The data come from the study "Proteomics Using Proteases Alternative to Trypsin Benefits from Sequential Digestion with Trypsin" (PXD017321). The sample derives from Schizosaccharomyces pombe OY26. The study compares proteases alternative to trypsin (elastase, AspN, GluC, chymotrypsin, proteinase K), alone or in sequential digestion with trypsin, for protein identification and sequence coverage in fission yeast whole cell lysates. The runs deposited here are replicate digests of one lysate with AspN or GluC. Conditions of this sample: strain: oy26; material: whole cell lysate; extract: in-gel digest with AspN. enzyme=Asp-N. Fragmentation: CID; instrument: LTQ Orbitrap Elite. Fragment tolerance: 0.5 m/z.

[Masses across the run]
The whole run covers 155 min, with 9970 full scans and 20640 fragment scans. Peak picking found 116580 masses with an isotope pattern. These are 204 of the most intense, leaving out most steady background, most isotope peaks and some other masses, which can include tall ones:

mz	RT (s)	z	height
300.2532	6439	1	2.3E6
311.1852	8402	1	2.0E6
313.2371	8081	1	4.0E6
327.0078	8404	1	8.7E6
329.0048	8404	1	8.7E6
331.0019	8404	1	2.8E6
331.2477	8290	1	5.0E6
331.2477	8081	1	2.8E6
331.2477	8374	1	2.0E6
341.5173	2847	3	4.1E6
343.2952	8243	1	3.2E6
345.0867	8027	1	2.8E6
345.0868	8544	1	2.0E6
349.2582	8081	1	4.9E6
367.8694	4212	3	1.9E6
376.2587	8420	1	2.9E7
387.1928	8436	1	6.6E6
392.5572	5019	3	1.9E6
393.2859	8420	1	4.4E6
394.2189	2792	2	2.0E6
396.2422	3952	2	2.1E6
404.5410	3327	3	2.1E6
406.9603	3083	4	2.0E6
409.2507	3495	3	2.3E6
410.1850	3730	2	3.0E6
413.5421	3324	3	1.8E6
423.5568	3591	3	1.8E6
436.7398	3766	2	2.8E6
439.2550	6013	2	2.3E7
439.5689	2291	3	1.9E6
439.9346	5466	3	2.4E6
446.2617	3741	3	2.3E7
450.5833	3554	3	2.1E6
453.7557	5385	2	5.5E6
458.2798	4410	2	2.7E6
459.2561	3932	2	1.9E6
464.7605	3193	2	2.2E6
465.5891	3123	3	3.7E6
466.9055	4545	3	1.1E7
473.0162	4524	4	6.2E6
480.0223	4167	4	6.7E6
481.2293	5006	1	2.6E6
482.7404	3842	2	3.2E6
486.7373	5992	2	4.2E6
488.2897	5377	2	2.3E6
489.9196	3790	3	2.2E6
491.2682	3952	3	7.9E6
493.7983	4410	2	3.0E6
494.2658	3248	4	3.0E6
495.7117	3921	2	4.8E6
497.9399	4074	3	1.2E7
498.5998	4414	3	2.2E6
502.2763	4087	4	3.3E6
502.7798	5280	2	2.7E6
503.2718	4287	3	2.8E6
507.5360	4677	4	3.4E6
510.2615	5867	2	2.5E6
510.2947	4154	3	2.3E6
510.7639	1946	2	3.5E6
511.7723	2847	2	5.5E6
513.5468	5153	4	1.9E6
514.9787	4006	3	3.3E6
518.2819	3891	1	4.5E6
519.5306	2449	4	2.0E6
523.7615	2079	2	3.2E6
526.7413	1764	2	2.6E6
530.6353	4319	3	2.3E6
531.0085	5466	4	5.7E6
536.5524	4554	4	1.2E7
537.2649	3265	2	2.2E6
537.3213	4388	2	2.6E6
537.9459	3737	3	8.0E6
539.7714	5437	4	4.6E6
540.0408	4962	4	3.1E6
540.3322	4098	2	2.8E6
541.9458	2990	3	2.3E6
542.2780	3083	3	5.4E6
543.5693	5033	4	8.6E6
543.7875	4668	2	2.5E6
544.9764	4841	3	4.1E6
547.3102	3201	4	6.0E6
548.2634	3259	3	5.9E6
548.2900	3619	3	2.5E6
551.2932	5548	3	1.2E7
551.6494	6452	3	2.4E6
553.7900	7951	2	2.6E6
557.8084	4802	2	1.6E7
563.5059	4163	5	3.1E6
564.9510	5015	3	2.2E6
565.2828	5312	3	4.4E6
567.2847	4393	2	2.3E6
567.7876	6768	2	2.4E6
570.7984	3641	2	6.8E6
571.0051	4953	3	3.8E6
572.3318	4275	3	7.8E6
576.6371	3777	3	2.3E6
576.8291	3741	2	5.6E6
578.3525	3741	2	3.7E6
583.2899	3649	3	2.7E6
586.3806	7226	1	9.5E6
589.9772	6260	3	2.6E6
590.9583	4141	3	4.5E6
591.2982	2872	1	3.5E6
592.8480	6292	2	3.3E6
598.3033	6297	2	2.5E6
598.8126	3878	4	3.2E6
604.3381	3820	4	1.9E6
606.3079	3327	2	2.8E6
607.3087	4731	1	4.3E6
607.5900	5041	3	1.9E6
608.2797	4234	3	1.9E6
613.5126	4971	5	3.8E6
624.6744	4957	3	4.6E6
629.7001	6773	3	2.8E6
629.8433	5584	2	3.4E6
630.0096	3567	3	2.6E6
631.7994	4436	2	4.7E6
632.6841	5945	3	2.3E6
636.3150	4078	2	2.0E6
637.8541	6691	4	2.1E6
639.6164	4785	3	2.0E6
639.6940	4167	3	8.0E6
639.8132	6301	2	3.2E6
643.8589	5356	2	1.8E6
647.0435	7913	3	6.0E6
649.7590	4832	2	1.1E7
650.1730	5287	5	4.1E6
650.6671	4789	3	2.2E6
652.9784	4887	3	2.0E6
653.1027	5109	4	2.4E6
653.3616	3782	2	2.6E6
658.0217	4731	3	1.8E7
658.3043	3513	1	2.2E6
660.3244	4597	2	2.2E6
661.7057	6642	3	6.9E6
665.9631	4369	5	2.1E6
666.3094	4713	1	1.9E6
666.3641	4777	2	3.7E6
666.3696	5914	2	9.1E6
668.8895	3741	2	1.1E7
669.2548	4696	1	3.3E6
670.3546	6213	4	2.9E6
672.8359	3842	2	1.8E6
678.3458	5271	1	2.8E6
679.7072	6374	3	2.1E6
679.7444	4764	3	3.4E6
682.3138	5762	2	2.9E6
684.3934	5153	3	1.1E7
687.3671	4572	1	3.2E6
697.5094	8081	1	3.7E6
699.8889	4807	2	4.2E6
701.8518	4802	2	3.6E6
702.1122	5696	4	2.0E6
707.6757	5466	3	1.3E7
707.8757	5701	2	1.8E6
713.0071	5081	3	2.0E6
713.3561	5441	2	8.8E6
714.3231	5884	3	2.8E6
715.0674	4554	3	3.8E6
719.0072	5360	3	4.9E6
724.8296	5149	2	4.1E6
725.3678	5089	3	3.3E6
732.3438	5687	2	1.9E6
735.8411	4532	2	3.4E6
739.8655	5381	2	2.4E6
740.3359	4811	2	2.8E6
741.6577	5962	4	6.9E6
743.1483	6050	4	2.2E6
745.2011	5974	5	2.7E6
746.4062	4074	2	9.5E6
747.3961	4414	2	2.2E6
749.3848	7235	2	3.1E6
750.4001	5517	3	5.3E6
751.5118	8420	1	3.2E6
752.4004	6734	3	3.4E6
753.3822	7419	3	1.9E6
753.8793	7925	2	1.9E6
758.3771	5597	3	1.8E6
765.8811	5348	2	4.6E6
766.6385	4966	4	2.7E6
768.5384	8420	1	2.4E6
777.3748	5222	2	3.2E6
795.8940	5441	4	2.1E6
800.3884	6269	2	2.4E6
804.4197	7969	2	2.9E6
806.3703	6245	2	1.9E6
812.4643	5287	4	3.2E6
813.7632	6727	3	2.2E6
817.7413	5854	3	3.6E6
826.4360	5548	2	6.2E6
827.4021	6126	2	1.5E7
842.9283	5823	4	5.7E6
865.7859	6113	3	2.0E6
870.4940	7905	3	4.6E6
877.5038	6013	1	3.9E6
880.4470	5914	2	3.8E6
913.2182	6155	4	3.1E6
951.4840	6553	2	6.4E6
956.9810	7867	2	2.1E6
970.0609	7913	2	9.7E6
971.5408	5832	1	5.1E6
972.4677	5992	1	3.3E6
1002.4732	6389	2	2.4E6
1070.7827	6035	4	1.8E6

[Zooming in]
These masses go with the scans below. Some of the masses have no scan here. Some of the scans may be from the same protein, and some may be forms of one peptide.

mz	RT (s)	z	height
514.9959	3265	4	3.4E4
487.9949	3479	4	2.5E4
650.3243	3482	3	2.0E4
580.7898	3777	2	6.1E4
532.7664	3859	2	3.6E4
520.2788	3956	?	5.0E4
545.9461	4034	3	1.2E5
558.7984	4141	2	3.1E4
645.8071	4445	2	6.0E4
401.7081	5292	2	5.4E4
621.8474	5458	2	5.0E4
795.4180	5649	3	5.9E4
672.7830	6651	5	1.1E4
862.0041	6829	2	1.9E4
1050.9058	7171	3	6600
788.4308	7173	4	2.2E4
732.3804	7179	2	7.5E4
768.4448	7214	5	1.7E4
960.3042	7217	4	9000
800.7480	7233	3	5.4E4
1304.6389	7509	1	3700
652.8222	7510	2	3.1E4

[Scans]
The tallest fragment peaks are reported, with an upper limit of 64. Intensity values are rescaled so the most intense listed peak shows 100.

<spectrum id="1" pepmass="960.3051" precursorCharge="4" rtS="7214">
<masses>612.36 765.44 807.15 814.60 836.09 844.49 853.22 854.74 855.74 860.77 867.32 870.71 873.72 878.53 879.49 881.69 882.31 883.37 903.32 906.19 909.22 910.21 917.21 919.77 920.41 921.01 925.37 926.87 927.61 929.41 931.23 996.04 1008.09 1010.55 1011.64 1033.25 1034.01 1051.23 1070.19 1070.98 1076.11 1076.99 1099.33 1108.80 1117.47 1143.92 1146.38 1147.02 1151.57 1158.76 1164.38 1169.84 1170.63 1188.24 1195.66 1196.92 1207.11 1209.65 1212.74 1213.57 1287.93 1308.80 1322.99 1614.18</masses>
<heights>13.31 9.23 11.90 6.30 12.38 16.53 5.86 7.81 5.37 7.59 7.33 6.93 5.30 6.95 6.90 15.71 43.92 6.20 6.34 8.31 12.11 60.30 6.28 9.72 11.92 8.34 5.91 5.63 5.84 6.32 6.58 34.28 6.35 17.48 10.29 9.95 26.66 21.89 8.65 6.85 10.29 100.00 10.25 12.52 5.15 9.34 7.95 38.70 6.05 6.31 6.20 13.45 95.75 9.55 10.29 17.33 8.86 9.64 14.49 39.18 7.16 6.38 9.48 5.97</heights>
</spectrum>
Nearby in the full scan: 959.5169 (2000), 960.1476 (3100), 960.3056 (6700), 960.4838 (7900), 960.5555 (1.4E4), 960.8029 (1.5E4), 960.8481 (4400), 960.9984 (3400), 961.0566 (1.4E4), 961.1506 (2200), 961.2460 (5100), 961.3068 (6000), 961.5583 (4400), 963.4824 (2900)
What it could be:
1. DVTEVGKASIETAIKKFGKLDSVILNAGVLEPIAKIA (prob. 0.90)
Assigned peaks: {"b25^3+": 882.31, "b12-NH3": 1213.57, "b29^3+": 996.04, "y10": 1010.55, "b24^3+": 844.49, "y23^2+ or b35^3+": 1212.74, "y6": 612.36, "b32^3+": 1108.80, "b16^2+": 836.09, "y10 isotope": 1011.64, "y12": 1195.66, "y32^3+": 1099.33, "b30^3+": 1033.25, "b23^2+": 1209.65, "y13": 1308.80, "b31^2+": 1614.18}

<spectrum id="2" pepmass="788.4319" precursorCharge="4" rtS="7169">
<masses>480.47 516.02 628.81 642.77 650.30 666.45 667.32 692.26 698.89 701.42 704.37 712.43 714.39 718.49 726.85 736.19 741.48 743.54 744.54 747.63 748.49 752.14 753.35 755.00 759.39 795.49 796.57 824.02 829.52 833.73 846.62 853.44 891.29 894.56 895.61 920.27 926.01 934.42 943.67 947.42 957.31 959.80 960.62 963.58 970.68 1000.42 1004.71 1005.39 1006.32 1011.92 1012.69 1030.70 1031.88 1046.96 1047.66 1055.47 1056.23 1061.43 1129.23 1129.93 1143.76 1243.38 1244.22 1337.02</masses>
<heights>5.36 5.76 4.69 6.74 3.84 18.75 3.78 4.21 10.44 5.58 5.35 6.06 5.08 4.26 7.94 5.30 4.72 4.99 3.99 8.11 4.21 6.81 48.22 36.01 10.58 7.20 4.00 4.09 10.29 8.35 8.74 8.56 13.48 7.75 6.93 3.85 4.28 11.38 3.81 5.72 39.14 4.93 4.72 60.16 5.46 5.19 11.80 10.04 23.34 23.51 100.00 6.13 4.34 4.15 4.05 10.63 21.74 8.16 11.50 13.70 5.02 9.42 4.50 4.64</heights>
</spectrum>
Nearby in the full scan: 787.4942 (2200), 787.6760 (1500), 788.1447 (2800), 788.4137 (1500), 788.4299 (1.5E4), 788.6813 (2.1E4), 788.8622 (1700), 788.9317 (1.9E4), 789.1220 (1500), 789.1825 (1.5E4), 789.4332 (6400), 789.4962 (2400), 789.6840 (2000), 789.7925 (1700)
What it could be:
1. DIAKALSFLALNNNPKLTGQFVEWKSFV (prob. 0.99)
Assigned peaks: {"y27^3+ or b10-H2O": 1012.69, "b21^3+": 753.35, "b27^3+": 1011.92, "y5": 666.45, "b24^3+": 891.29, "y17^2+": 1004.71, "b21^2+": 1129.23, "b20^2+": 1055.47, "b8-NH3 or b23^3+": 829.52, "b23^2+": 1243.38, "b8": 846.62, "y14^2+": 833.73, "y18^2+": 1061.43, "y7": 894.56, "y6": 795.49, "b10": 1030.70, "y16^2+": 947.42, "b11": 1143.76, "b14^2+": 743.54, "b10 isotope": 1031.88, "y6 isotope": 796.57, "y5 isotope": 667.32}

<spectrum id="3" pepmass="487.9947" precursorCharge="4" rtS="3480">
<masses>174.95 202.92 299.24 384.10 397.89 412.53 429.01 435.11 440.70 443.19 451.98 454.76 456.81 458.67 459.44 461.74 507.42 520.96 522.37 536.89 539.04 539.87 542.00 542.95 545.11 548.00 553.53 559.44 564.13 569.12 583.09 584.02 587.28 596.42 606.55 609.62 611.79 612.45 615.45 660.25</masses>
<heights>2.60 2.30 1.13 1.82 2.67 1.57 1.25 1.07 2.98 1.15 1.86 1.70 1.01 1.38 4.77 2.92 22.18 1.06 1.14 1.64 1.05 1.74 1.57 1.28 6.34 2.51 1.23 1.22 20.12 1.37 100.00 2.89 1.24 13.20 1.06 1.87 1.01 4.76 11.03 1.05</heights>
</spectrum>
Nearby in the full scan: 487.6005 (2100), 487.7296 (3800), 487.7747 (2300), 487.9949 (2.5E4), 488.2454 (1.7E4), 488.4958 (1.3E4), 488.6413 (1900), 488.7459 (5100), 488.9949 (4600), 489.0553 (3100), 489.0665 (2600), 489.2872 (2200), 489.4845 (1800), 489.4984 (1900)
What it could be:
1. DSGGISIKPSQNMKEMRA (prob. 0.99)
Assigned peaks: {"y16^3+": 583.09, "y13^3+": 507.42, "y15^3+": 564.13, "y10^2+": 596.42, "y14^3+": 545.11, "y10^3+": 397.89, "a2": 174.95, "y9^2+": 548.00, "b2": 202.92}

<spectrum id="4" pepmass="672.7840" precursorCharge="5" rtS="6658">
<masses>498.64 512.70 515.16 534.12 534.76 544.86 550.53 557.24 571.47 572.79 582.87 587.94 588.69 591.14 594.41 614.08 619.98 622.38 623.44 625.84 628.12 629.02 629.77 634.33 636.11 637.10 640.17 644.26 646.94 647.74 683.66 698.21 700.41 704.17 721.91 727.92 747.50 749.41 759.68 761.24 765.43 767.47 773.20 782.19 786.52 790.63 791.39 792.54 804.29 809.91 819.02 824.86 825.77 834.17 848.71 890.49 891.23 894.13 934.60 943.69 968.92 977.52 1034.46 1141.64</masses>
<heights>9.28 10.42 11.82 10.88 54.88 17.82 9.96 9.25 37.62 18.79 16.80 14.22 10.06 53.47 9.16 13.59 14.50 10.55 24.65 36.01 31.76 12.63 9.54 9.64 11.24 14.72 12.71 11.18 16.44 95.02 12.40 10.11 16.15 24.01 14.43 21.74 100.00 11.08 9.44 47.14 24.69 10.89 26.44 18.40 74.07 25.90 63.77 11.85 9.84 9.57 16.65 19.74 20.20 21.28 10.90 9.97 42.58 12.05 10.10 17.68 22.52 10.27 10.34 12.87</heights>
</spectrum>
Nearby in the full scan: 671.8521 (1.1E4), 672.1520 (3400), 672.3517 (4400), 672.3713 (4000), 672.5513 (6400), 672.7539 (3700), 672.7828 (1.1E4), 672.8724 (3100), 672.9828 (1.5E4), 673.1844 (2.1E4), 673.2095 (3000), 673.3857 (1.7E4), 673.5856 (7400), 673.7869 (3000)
What it could be:
1. MKGLGLSTRTFNWSSLSSILLPRIPLATTKA (prob. 0.90)
Assigned peaks: {"y12^2+": 647.74, "y15^2+": 791.39, "y11^2+": 591.14, "y17^2+": 891.23, "b15^2+": 834.17, "y29^3+ or b19^2+": 1034.46, "b16^2+": 890.49}

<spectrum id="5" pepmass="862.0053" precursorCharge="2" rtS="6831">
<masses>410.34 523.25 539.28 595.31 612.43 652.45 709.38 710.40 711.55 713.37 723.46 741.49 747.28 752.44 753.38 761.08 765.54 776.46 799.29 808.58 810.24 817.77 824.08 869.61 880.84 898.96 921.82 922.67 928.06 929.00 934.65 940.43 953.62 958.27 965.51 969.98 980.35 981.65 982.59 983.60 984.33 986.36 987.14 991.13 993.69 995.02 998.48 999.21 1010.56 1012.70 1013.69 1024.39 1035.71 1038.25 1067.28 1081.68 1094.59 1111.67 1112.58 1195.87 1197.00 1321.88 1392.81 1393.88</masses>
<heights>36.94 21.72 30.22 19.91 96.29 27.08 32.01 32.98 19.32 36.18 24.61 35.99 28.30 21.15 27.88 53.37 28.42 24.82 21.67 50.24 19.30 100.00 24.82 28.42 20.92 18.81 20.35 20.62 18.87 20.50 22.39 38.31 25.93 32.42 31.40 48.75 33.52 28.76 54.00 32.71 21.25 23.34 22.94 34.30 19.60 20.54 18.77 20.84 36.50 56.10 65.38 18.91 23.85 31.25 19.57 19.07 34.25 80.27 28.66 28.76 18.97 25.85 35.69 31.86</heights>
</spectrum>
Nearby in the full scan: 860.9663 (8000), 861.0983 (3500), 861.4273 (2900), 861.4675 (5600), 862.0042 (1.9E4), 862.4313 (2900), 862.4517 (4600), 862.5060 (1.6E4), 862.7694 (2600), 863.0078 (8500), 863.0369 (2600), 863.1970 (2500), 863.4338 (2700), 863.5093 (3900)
Compared with scan 1, this peptide measures about 2115.20 Da lighter. The peaks in common include that scan's y6, y10 and y12.
What it could be:
1. DSVILNAGVLEPIAKIA (prob. 0.99)
Assigned peaks: {"y6": 612.43, "b11": 1111.67, "b10": 982.59, "y15^2+ or b15^2+": 761.08, "y10": 1010.56, "b7": 713.37, "y7": 741.49, "b14": 1392.81, "b10 isotope": 983.60, "b14 isotope": 1393.88, "y12": 1195.87, "b11 isotope": 1112.58, "b9": 869.61, "b8-NH3": 753.38, "y9": 953.62, "b13": 1321.88, "y7-H2O": 723.46, "b8-H2O": 752.44, "y6-NH3": 595.31, "y11": 1081.68, "y12 isotope": 1197.00}

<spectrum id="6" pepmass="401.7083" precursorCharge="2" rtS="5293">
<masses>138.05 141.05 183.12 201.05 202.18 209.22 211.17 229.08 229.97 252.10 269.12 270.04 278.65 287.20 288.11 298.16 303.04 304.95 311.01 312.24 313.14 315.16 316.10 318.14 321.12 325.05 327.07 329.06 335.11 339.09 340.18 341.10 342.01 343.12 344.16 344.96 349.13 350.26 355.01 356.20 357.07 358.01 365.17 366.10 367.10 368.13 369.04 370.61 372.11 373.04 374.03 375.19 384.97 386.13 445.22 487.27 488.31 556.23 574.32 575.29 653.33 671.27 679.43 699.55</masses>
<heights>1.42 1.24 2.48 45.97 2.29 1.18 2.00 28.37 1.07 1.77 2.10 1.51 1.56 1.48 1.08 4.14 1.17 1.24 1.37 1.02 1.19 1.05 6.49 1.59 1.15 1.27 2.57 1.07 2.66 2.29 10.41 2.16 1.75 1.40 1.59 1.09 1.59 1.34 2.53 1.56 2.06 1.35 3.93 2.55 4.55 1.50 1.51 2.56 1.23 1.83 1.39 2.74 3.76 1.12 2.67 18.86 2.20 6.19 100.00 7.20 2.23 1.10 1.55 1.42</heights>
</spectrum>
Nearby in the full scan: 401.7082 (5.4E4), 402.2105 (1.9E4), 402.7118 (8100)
What it could be:
1. DLSFAHL (prob. 0.99)
Assigned peaks: {"y5": 574.32, "a2": 201.05, "b2": 229.08, "y4": 487.27, "y3": 340.18, "y5 isotope": 575.29, "b3": 316.10, "y5-H2O": 556.23, "b3-H2O": 298.16, "b4-H2O": 445.22, "b6-H2O": 653.33, "y4 isotope": 488.31, "y2": 269.12, "b2-H2O": 211.17}

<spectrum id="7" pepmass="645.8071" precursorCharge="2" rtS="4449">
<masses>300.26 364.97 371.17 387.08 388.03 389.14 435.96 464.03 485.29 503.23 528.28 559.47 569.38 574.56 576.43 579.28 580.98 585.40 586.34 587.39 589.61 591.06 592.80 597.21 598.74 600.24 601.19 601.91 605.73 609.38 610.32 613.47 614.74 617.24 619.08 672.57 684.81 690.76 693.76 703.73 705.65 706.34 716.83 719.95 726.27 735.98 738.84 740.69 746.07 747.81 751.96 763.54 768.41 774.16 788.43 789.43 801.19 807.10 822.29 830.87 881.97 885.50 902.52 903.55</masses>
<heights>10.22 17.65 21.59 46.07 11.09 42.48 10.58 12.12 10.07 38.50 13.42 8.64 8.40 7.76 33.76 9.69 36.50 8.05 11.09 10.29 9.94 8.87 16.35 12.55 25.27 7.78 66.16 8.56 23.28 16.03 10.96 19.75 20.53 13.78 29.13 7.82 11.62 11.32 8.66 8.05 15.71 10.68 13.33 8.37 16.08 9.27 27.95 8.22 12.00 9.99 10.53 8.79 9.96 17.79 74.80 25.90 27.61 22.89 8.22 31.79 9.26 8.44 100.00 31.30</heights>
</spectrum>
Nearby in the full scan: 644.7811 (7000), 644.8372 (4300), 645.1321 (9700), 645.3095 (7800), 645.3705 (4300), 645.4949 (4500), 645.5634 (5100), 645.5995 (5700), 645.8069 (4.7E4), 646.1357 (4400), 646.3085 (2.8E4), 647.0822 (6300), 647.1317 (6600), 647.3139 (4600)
What it could be:
1. DARNALFNPDSA (prob. 0.90)
Assigned peaks: {"b8": 902.52, "b7": 788.43, "y4": 389.14, "y5": 503.23, "b8 isotope": 903.55, "b7 isotope": 789.43, "b5": 528.28, "y7": 763.54, "b8-NH3": 885.50}

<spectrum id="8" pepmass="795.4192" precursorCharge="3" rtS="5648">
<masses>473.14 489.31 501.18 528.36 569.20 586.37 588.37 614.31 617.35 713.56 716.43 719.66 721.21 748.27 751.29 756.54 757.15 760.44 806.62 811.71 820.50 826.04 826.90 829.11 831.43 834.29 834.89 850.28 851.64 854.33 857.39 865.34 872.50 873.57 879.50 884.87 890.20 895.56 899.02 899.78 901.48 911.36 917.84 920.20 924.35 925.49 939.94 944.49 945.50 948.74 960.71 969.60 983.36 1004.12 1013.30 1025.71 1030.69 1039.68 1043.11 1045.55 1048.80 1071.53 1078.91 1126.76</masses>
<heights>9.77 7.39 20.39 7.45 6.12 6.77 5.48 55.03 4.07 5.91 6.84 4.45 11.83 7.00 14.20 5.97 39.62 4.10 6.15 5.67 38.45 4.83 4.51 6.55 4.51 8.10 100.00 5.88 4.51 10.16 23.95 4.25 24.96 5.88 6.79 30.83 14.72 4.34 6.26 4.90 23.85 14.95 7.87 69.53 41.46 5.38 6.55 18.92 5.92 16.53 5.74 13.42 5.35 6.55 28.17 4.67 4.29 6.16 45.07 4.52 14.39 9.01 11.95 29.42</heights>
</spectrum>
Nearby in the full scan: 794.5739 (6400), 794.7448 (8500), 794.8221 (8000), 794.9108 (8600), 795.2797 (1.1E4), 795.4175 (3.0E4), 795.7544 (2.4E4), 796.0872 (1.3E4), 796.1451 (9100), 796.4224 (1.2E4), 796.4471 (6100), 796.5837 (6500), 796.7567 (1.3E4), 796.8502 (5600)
What it could be:
1. DIMSVAVRPGVVDTPMQVSIRN (prob. 0.99)
Assigned peaks: {"y15^2+ or b16^2+": 834.89, "y17^2+": 920.20, "y14^2+": 757.15, "y16^2+": 884.87, "b21^2+": 1126.76, "y19^2+": 1013.30, "b8": 872.50, "y8": 944.49, "b18^2+": 948.74, "b17-H2O^2+": 890.20, "b20^2+": 1048.80, "b9 or y18^2+": 969.60, "y20^2+": 1078.91, "b14^2+": 721.21, "b5-H2O": 528.36, "y4": 489.31, "b17^2+": 899.02, "y8 isotope": 945.50, "b8 isotope": 873.57, "y5": 588.37, "y9": 1045.55, "b6": 617.35}

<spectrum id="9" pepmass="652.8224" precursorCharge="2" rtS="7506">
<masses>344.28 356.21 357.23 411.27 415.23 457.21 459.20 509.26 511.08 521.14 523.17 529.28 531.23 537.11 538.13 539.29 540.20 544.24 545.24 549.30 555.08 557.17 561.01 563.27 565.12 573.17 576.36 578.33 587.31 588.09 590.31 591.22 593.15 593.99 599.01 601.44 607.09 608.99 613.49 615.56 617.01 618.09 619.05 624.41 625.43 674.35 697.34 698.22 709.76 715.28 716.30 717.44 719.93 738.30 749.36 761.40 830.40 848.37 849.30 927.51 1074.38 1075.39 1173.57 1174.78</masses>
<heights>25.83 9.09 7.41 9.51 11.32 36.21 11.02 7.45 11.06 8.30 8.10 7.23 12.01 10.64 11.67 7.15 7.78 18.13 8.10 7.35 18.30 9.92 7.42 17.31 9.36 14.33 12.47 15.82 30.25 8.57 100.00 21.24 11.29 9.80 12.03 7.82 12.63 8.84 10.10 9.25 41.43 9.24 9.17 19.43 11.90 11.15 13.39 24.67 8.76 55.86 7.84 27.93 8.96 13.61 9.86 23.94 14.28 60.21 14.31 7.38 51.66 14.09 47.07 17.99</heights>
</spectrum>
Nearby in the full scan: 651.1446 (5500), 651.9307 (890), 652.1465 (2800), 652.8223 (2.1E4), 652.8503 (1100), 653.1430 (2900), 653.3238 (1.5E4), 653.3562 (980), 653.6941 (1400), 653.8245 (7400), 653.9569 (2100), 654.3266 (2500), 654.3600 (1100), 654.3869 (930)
What it could be:
1. DDLLSGNPDFVI (prob. 0.99)
Assigned peaks: {"y5": 590.31, "y8": 848.37, "b7": 715.28, "b10 or y10": 1074.38, "b11": 1173.57, "b4": 457.21, "b7-NH3": 698.22, "y7": 761.40, "y5 isotope": 591.22, "b5": 544.24, "y8 isotope": 849.30, "y8-H2O": 830.40, "b7-H2O": 697.34, "b5 isotope": 545.24, "b7 isotope": 716.30, "b6": 601.44, "b9": 927.51}

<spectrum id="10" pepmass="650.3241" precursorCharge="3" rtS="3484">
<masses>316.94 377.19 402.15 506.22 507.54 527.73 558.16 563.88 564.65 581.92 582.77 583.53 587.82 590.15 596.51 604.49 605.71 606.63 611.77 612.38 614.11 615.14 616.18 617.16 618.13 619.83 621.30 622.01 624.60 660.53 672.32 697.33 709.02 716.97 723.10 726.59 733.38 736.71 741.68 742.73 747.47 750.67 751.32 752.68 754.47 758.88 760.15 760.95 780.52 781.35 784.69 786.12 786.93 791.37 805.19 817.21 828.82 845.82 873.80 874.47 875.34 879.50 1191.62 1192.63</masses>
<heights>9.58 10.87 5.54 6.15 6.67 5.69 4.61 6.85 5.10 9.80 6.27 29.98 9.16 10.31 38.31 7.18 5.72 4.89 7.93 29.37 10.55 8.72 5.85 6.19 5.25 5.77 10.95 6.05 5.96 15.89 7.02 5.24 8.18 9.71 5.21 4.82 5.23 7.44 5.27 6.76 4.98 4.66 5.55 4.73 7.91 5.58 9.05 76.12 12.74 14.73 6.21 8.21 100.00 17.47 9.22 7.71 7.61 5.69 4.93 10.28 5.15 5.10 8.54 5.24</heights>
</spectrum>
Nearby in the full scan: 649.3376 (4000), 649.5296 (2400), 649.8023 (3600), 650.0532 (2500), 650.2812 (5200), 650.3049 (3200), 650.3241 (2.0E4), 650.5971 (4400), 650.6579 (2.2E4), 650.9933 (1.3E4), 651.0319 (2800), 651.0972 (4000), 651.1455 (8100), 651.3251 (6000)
What it could be:
1. DSGGISIKPSQNMKEMRA (prob. 0.99)
Assigned peaks: {"b15^2+": 786.93, "y10^2+": 596.51, "b7-H2O or y17^3+": 612.38, "y11^2+": 660.53, "y3": 377.19, "y12^2+": 716.97, "b4": 316.94, "y13^2+": 760.15, "y10": 1191.62, "y14^2+": 817.21, "y4": 506.22, "y10 isotope": 1192.63, "y7": 879.50}

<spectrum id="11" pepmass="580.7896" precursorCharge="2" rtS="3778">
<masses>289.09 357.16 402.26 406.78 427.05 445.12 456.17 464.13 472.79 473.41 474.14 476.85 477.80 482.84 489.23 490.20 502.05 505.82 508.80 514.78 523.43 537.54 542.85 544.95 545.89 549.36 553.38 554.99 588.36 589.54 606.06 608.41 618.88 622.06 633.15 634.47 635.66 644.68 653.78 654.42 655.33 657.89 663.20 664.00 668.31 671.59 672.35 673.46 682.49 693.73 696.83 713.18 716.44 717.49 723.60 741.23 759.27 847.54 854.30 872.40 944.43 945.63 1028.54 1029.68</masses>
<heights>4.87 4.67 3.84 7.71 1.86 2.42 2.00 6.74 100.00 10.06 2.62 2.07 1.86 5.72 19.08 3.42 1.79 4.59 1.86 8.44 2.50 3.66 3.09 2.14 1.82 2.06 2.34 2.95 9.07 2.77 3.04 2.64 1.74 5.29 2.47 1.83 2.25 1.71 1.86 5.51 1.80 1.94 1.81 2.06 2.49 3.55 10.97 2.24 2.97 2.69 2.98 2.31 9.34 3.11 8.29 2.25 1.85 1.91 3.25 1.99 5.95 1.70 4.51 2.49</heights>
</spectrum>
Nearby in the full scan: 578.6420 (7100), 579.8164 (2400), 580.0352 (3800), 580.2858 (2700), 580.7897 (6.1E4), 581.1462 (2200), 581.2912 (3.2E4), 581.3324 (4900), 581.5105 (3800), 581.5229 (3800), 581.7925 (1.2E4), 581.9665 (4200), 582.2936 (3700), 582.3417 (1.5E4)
Compared with scan 8, this peptide measures about 1223.67 Da lighter. Shared peaks include scan 8's y4, y5 and y8.
What it could be:
1. DTPMQVSIRN (prob. 0.99)
Assigned peaks: {"y8^2+": 472.79, "y4": 489.23, "b6": 672.35, "y6": 716.44, "y5": 588.36, "y8": 944.43, "y2": 289.09, "y3": 402.26, "y4 isotope": 490.20, "y6 isotope": 717.49, "y5 isotope": 589.54, "b4": 445.12, "b6 isotope": 673.46, "b8": 872.40, "y8 isotope": 945.63}

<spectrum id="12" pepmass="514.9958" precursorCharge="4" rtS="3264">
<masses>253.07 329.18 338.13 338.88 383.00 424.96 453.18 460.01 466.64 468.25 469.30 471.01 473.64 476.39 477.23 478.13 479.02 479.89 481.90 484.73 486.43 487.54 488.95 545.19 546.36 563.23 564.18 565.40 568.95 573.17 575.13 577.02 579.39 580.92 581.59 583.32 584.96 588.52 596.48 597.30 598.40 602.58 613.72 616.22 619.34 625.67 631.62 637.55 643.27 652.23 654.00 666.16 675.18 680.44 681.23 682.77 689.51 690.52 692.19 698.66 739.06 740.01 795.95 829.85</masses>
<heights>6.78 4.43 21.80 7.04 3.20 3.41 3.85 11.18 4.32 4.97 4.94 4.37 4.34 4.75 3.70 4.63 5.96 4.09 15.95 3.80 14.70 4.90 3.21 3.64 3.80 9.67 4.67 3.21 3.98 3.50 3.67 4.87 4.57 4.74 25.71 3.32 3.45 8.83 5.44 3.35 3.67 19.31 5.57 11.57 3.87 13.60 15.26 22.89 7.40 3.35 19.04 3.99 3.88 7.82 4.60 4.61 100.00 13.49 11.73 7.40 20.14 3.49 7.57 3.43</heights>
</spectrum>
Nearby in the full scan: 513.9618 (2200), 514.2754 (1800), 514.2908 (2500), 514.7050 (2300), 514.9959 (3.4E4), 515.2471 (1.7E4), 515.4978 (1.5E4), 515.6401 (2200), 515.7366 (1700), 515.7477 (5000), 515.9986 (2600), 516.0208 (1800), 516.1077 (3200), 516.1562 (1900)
What it could be:
1. DHTNLVAMTRNEARYHE (prob. 0.99)
Assigned peaks: {"y11^2+": 689.51, "b5": 581.59, "b16^3+": 637.55, "y12^2+": 739.06, "y15^3+": 602.58, "y10^2+": 654.00, "b12^2+": 692.19, "y7^2+ or y11^3+": 460.01, "y9^2+": 588.52, "b6": 680.44, "b2": 253.07, "b4": 468.25}

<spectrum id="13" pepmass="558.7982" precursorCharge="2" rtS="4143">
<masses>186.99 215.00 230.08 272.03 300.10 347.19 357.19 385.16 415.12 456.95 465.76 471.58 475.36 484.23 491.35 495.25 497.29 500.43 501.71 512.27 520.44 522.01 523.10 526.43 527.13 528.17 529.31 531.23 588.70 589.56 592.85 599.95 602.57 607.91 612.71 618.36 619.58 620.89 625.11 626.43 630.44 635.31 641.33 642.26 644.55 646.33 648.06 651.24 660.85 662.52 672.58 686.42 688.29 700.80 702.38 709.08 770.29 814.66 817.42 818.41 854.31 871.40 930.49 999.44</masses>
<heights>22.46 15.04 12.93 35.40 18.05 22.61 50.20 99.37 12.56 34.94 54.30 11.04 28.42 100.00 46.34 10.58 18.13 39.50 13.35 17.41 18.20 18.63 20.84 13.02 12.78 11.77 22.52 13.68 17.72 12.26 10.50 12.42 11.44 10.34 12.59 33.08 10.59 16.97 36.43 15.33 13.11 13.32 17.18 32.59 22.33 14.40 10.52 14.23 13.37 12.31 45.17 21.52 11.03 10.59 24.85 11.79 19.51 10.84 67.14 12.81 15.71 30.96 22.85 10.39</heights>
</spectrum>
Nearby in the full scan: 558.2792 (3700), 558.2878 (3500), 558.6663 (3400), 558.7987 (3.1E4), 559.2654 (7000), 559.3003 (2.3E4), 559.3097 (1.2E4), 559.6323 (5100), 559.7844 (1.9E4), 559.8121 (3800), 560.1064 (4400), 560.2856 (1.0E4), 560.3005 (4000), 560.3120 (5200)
What it could be:
1. DAIDNIQTKV (prob. 0.99)
Assigned peaks: {"y7": 817.42, "y8^2+": 465.76, "b9^2+": 500.43, "a3": 272.03, "b6": 642.26, "b8": 871.40, "y4": 475.36, "y6": 702.38, "y8": 930.49, "y3": 347.19, "b5": 529.31, "b2": 186.99, "b7": 770.29, "b3": 300.10, "y7 isotope": 818.41, "b4": 415.12, "b9": 999.44}

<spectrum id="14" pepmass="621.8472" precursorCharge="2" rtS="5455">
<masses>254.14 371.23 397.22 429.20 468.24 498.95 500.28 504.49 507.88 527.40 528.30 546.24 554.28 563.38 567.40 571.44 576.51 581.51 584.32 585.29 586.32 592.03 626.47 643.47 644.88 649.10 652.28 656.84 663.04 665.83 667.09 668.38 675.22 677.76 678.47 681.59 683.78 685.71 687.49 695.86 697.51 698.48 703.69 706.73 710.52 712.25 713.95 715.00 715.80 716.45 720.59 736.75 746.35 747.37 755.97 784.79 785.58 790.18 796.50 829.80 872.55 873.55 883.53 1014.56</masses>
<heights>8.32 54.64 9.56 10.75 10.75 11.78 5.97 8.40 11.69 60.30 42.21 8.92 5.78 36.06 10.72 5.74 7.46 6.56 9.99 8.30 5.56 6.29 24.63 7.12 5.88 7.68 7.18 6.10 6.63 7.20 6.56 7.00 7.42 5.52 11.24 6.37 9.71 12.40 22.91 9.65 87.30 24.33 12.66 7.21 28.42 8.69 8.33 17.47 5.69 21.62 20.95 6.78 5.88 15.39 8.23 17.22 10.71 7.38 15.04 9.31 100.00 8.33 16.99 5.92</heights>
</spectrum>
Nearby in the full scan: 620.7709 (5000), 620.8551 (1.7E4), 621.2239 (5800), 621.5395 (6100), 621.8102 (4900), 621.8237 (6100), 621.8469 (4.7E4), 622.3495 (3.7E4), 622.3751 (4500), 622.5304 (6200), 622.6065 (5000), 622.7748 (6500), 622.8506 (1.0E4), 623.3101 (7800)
What it could be:
1. DIMSVAVRPGVV (prob. 0.99)
Assigned peaks: {"b8": 872.55, "y7": 697.51, "y5": 527.40, "y4": 371.23, "b11^2+": 563.38, "y6": 626.47, "y7 isotope": 698.48, "b7": 716.45, "y9": 883.53, "y8": 796.50, "y10^2+": 507.88, "b4-H2O": 429.20, "b5": 546.24, "b8 isotope": 873.55, "y10": 1014.56}

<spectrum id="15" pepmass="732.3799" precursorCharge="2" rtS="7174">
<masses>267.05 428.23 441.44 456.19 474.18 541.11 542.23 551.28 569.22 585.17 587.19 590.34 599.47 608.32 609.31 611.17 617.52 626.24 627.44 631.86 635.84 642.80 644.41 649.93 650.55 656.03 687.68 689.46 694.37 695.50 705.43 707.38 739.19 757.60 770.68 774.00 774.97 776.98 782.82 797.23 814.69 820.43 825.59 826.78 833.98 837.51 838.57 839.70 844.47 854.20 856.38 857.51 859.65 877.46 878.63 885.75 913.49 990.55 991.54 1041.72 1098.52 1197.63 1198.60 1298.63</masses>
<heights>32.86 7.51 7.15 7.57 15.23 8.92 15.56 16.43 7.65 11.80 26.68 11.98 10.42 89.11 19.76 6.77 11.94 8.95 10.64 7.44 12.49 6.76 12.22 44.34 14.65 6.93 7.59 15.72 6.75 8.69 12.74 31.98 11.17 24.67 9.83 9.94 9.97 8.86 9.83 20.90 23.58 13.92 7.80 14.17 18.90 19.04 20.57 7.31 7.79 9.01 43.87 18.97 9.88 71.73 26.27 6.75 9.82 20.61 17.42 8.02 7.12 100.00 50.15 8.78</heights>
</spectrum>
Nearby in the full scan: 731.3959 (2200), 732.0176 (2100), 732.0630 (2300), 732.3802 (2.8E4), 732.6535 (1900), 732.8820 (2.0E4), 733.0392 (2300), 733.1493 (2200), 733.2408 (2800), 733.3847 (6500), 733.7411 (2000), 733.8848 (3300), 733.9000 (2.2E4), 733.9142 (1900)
What it could be:
1. DDGWLGLVGKGVTF (prob. 0.99)
Assigned peaks: {"b12": 1197.63, "y6": 608.32, "y9": 877.46, "b12 isotope": 1198.60, "b13^2+": 649.93, "b8": 856.38, "y2": 267.05, "y7": 707.38, "b5": 587.19, "y9 isotope": 878.63, "y10": 990.55, "y6 isotope": 609.31, "b8 isotope": 857.51, "y5": 551.28, "b4": 474.18, "y8": 820.43, "y6-H2O": 590.34, "y12^2+": 617.52, "b12^2+": 599.47, "b9": 913.49, "b6-H2O": 626.24, "b13": 1298.63, "b5-H2O": 569.22, "b4-H2O": 456.19, "b11": 1098.52}

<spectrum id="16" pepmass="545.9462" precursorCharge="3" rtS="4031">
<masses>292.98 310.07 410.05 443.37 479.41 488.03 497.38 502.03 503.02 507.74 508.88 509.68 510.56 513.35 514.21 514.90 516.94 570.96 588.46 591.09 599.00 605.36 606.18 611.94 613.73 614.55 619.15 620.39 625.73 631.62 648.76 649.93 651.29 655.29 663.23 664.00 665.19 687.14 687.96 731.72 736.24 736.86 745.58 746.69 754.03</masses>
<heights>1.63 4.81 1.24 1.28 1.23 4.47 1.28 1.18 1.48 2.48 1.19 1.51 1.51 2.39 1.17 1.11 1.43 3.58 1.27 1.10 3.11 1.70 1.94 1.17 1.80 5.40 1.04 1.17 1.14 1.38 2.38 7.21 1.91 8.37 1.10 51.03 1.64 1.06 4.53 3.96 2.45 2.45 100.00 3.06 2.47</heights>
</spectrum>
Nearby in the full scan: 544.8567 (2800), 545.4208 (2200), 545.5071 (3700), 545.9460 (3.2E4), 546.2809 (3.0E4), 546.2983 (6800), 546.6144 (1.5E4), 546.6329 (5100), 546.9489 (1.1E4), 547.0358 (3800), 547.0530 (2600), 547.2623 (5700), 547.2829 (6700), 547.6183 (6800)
What it could be:
1. DFSLRRDHLSVYQ (prob. 0.99)
Assigned peaks: {"b12^2+": 745.58, "b11^2+": 664.00, "b11-NH3^2+ or b11-H2O^2+": 655.29, "b10^2+": 614.55, "b9^2+": 570.96}

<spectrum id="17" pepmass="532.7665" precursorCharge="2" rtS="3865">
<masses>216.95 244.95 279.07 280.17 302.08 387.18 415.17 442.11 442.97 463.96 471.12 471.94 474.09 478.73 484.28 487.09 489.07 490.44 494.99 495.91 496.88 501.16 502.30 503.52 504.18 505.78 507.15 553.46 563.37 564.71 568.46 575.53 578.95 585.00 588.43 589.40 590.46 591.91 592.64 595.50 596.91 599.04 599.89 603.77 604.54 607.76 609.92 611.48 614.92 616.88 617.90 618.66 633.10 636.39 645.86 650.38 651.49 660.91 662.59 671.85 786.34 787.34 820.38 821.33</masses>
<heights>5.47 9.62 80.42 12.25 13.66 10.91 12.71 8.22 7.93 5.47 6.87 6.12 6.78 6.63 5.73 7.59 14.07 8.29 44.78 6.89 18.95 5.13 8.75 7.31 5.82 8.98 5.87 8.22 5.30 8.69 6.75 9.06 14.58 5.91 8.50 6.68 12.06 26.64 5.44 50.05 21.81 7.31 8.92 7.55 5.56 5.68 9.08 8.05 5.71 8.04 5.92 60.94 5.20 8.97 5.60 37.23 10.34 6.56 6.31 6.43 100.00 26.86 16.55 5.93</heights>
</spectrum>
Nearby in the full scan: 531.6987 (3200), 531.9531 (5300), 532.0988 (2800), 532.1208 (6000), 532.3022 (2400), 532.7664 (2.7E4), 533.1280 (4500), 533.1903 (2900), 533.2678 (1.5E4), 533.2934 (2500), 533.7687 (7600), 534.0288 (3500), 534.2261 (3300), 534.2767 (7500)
What it could be:
1. DEGISKGVPY (prob. 0.99)
Assigned peaks: {"b8": 786.34, "y2": 279.07, "y6": 650.38, "b8 isotope": 787.34, "y8": 820.38, "b3": 302.08, "b4": 415.17, "a4": 387.18, "y6 isotope": 651.49, "b2": 244.95, "b5": 502.30, "y8 isotope": 821.33, "a2": 216.95, "y5": 563.37}

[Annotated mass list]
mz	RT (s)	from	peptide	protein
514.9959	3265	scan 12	DHTNLVAMTRNEARYHE	tcd1
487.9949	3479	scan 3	DSGGISIKPSQNMKEMRA	SPAC13A11.05
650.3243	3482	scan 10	DSGGISIKPSQNMKEMRA	SPAC13A11.05
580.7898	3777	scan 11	DTPMQVSIRN	SPBC30D10.05c
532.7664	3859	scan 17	DEGISKGVPY	tcd1
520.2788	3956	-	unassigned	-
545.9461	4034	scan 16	DFSLRRDHLSVYQ	SPAC13A11.05
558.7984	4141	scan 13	DAIDNIQTKV	tcd1
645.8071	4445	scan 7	DARNALFNPDSA	tcd1
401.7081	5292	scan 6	DLSFAHL	SPAC13A11.05
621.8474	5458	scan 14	DIMSVAVRPGVV	SPBC30D10.05c
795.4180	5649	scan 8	DIMSVAVRPGVVDTPMQVSIRN	SPBC30D10.05c
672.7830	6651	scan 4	MKGLGLSTRTFNWSSLSSILLPRIPLATTKA	SPAC13A11.05
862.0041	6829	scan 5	DSVILNAGVLEPIAKIA	SPBC30D10.05c
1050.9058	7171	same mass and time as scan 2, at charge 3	DIAKALSFLALNNNPKLTGQFVEWKSFV	SPBC30D10.05c
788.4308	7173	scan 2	DIAKALSFLALNNNPKLTGQFVEWKSFV	SPBC30D10.05c
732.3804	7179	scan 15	DDGWLGLVGKGVTF	SPAC13A11.05
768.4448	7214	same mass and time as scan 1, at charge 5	DVTEVGKASIETAIKKFGKLDSVILNAGVLEPIAKIA	SPBC30D10.05c
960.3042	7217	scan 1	DVTEVGKASIETAIKKFGKLDSVILNAGVLEPIAKIA	SPBC30D10.05c
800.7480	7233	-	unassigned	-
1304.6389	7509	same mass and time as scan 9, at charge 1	DDLLSGNPDFVI	tcd1
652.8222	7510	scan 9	DDLLSGNPDFVI	tcd1

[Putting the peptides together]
- Scans 1, 2, 5, 8, 11 and 14: 6 peptides of Uncharacterized oxidoreductase C30D10.05c (SPBC30D10.05c, O14351). These scans cover residues 60-96, 170-191 and 220-247 of its 247 residues.
- Scans 3, 4, 6, 10, 15 and 16: 5 peptides of Putative aminopeptidase C13A11.05 (SPAC13A11.05, Q09735). These scans cover residues 1-31, 132-144, 271-302 and 474-480 of its 513 residues.
- Scans 7, 9, 12, 13 and 17: 5 peptides of tRNA threonylcarbamoyladenosine dehydratase (tcd1, O13861). These scans cover residues 74-83, 182-215 and 416-432 of its 468 residues.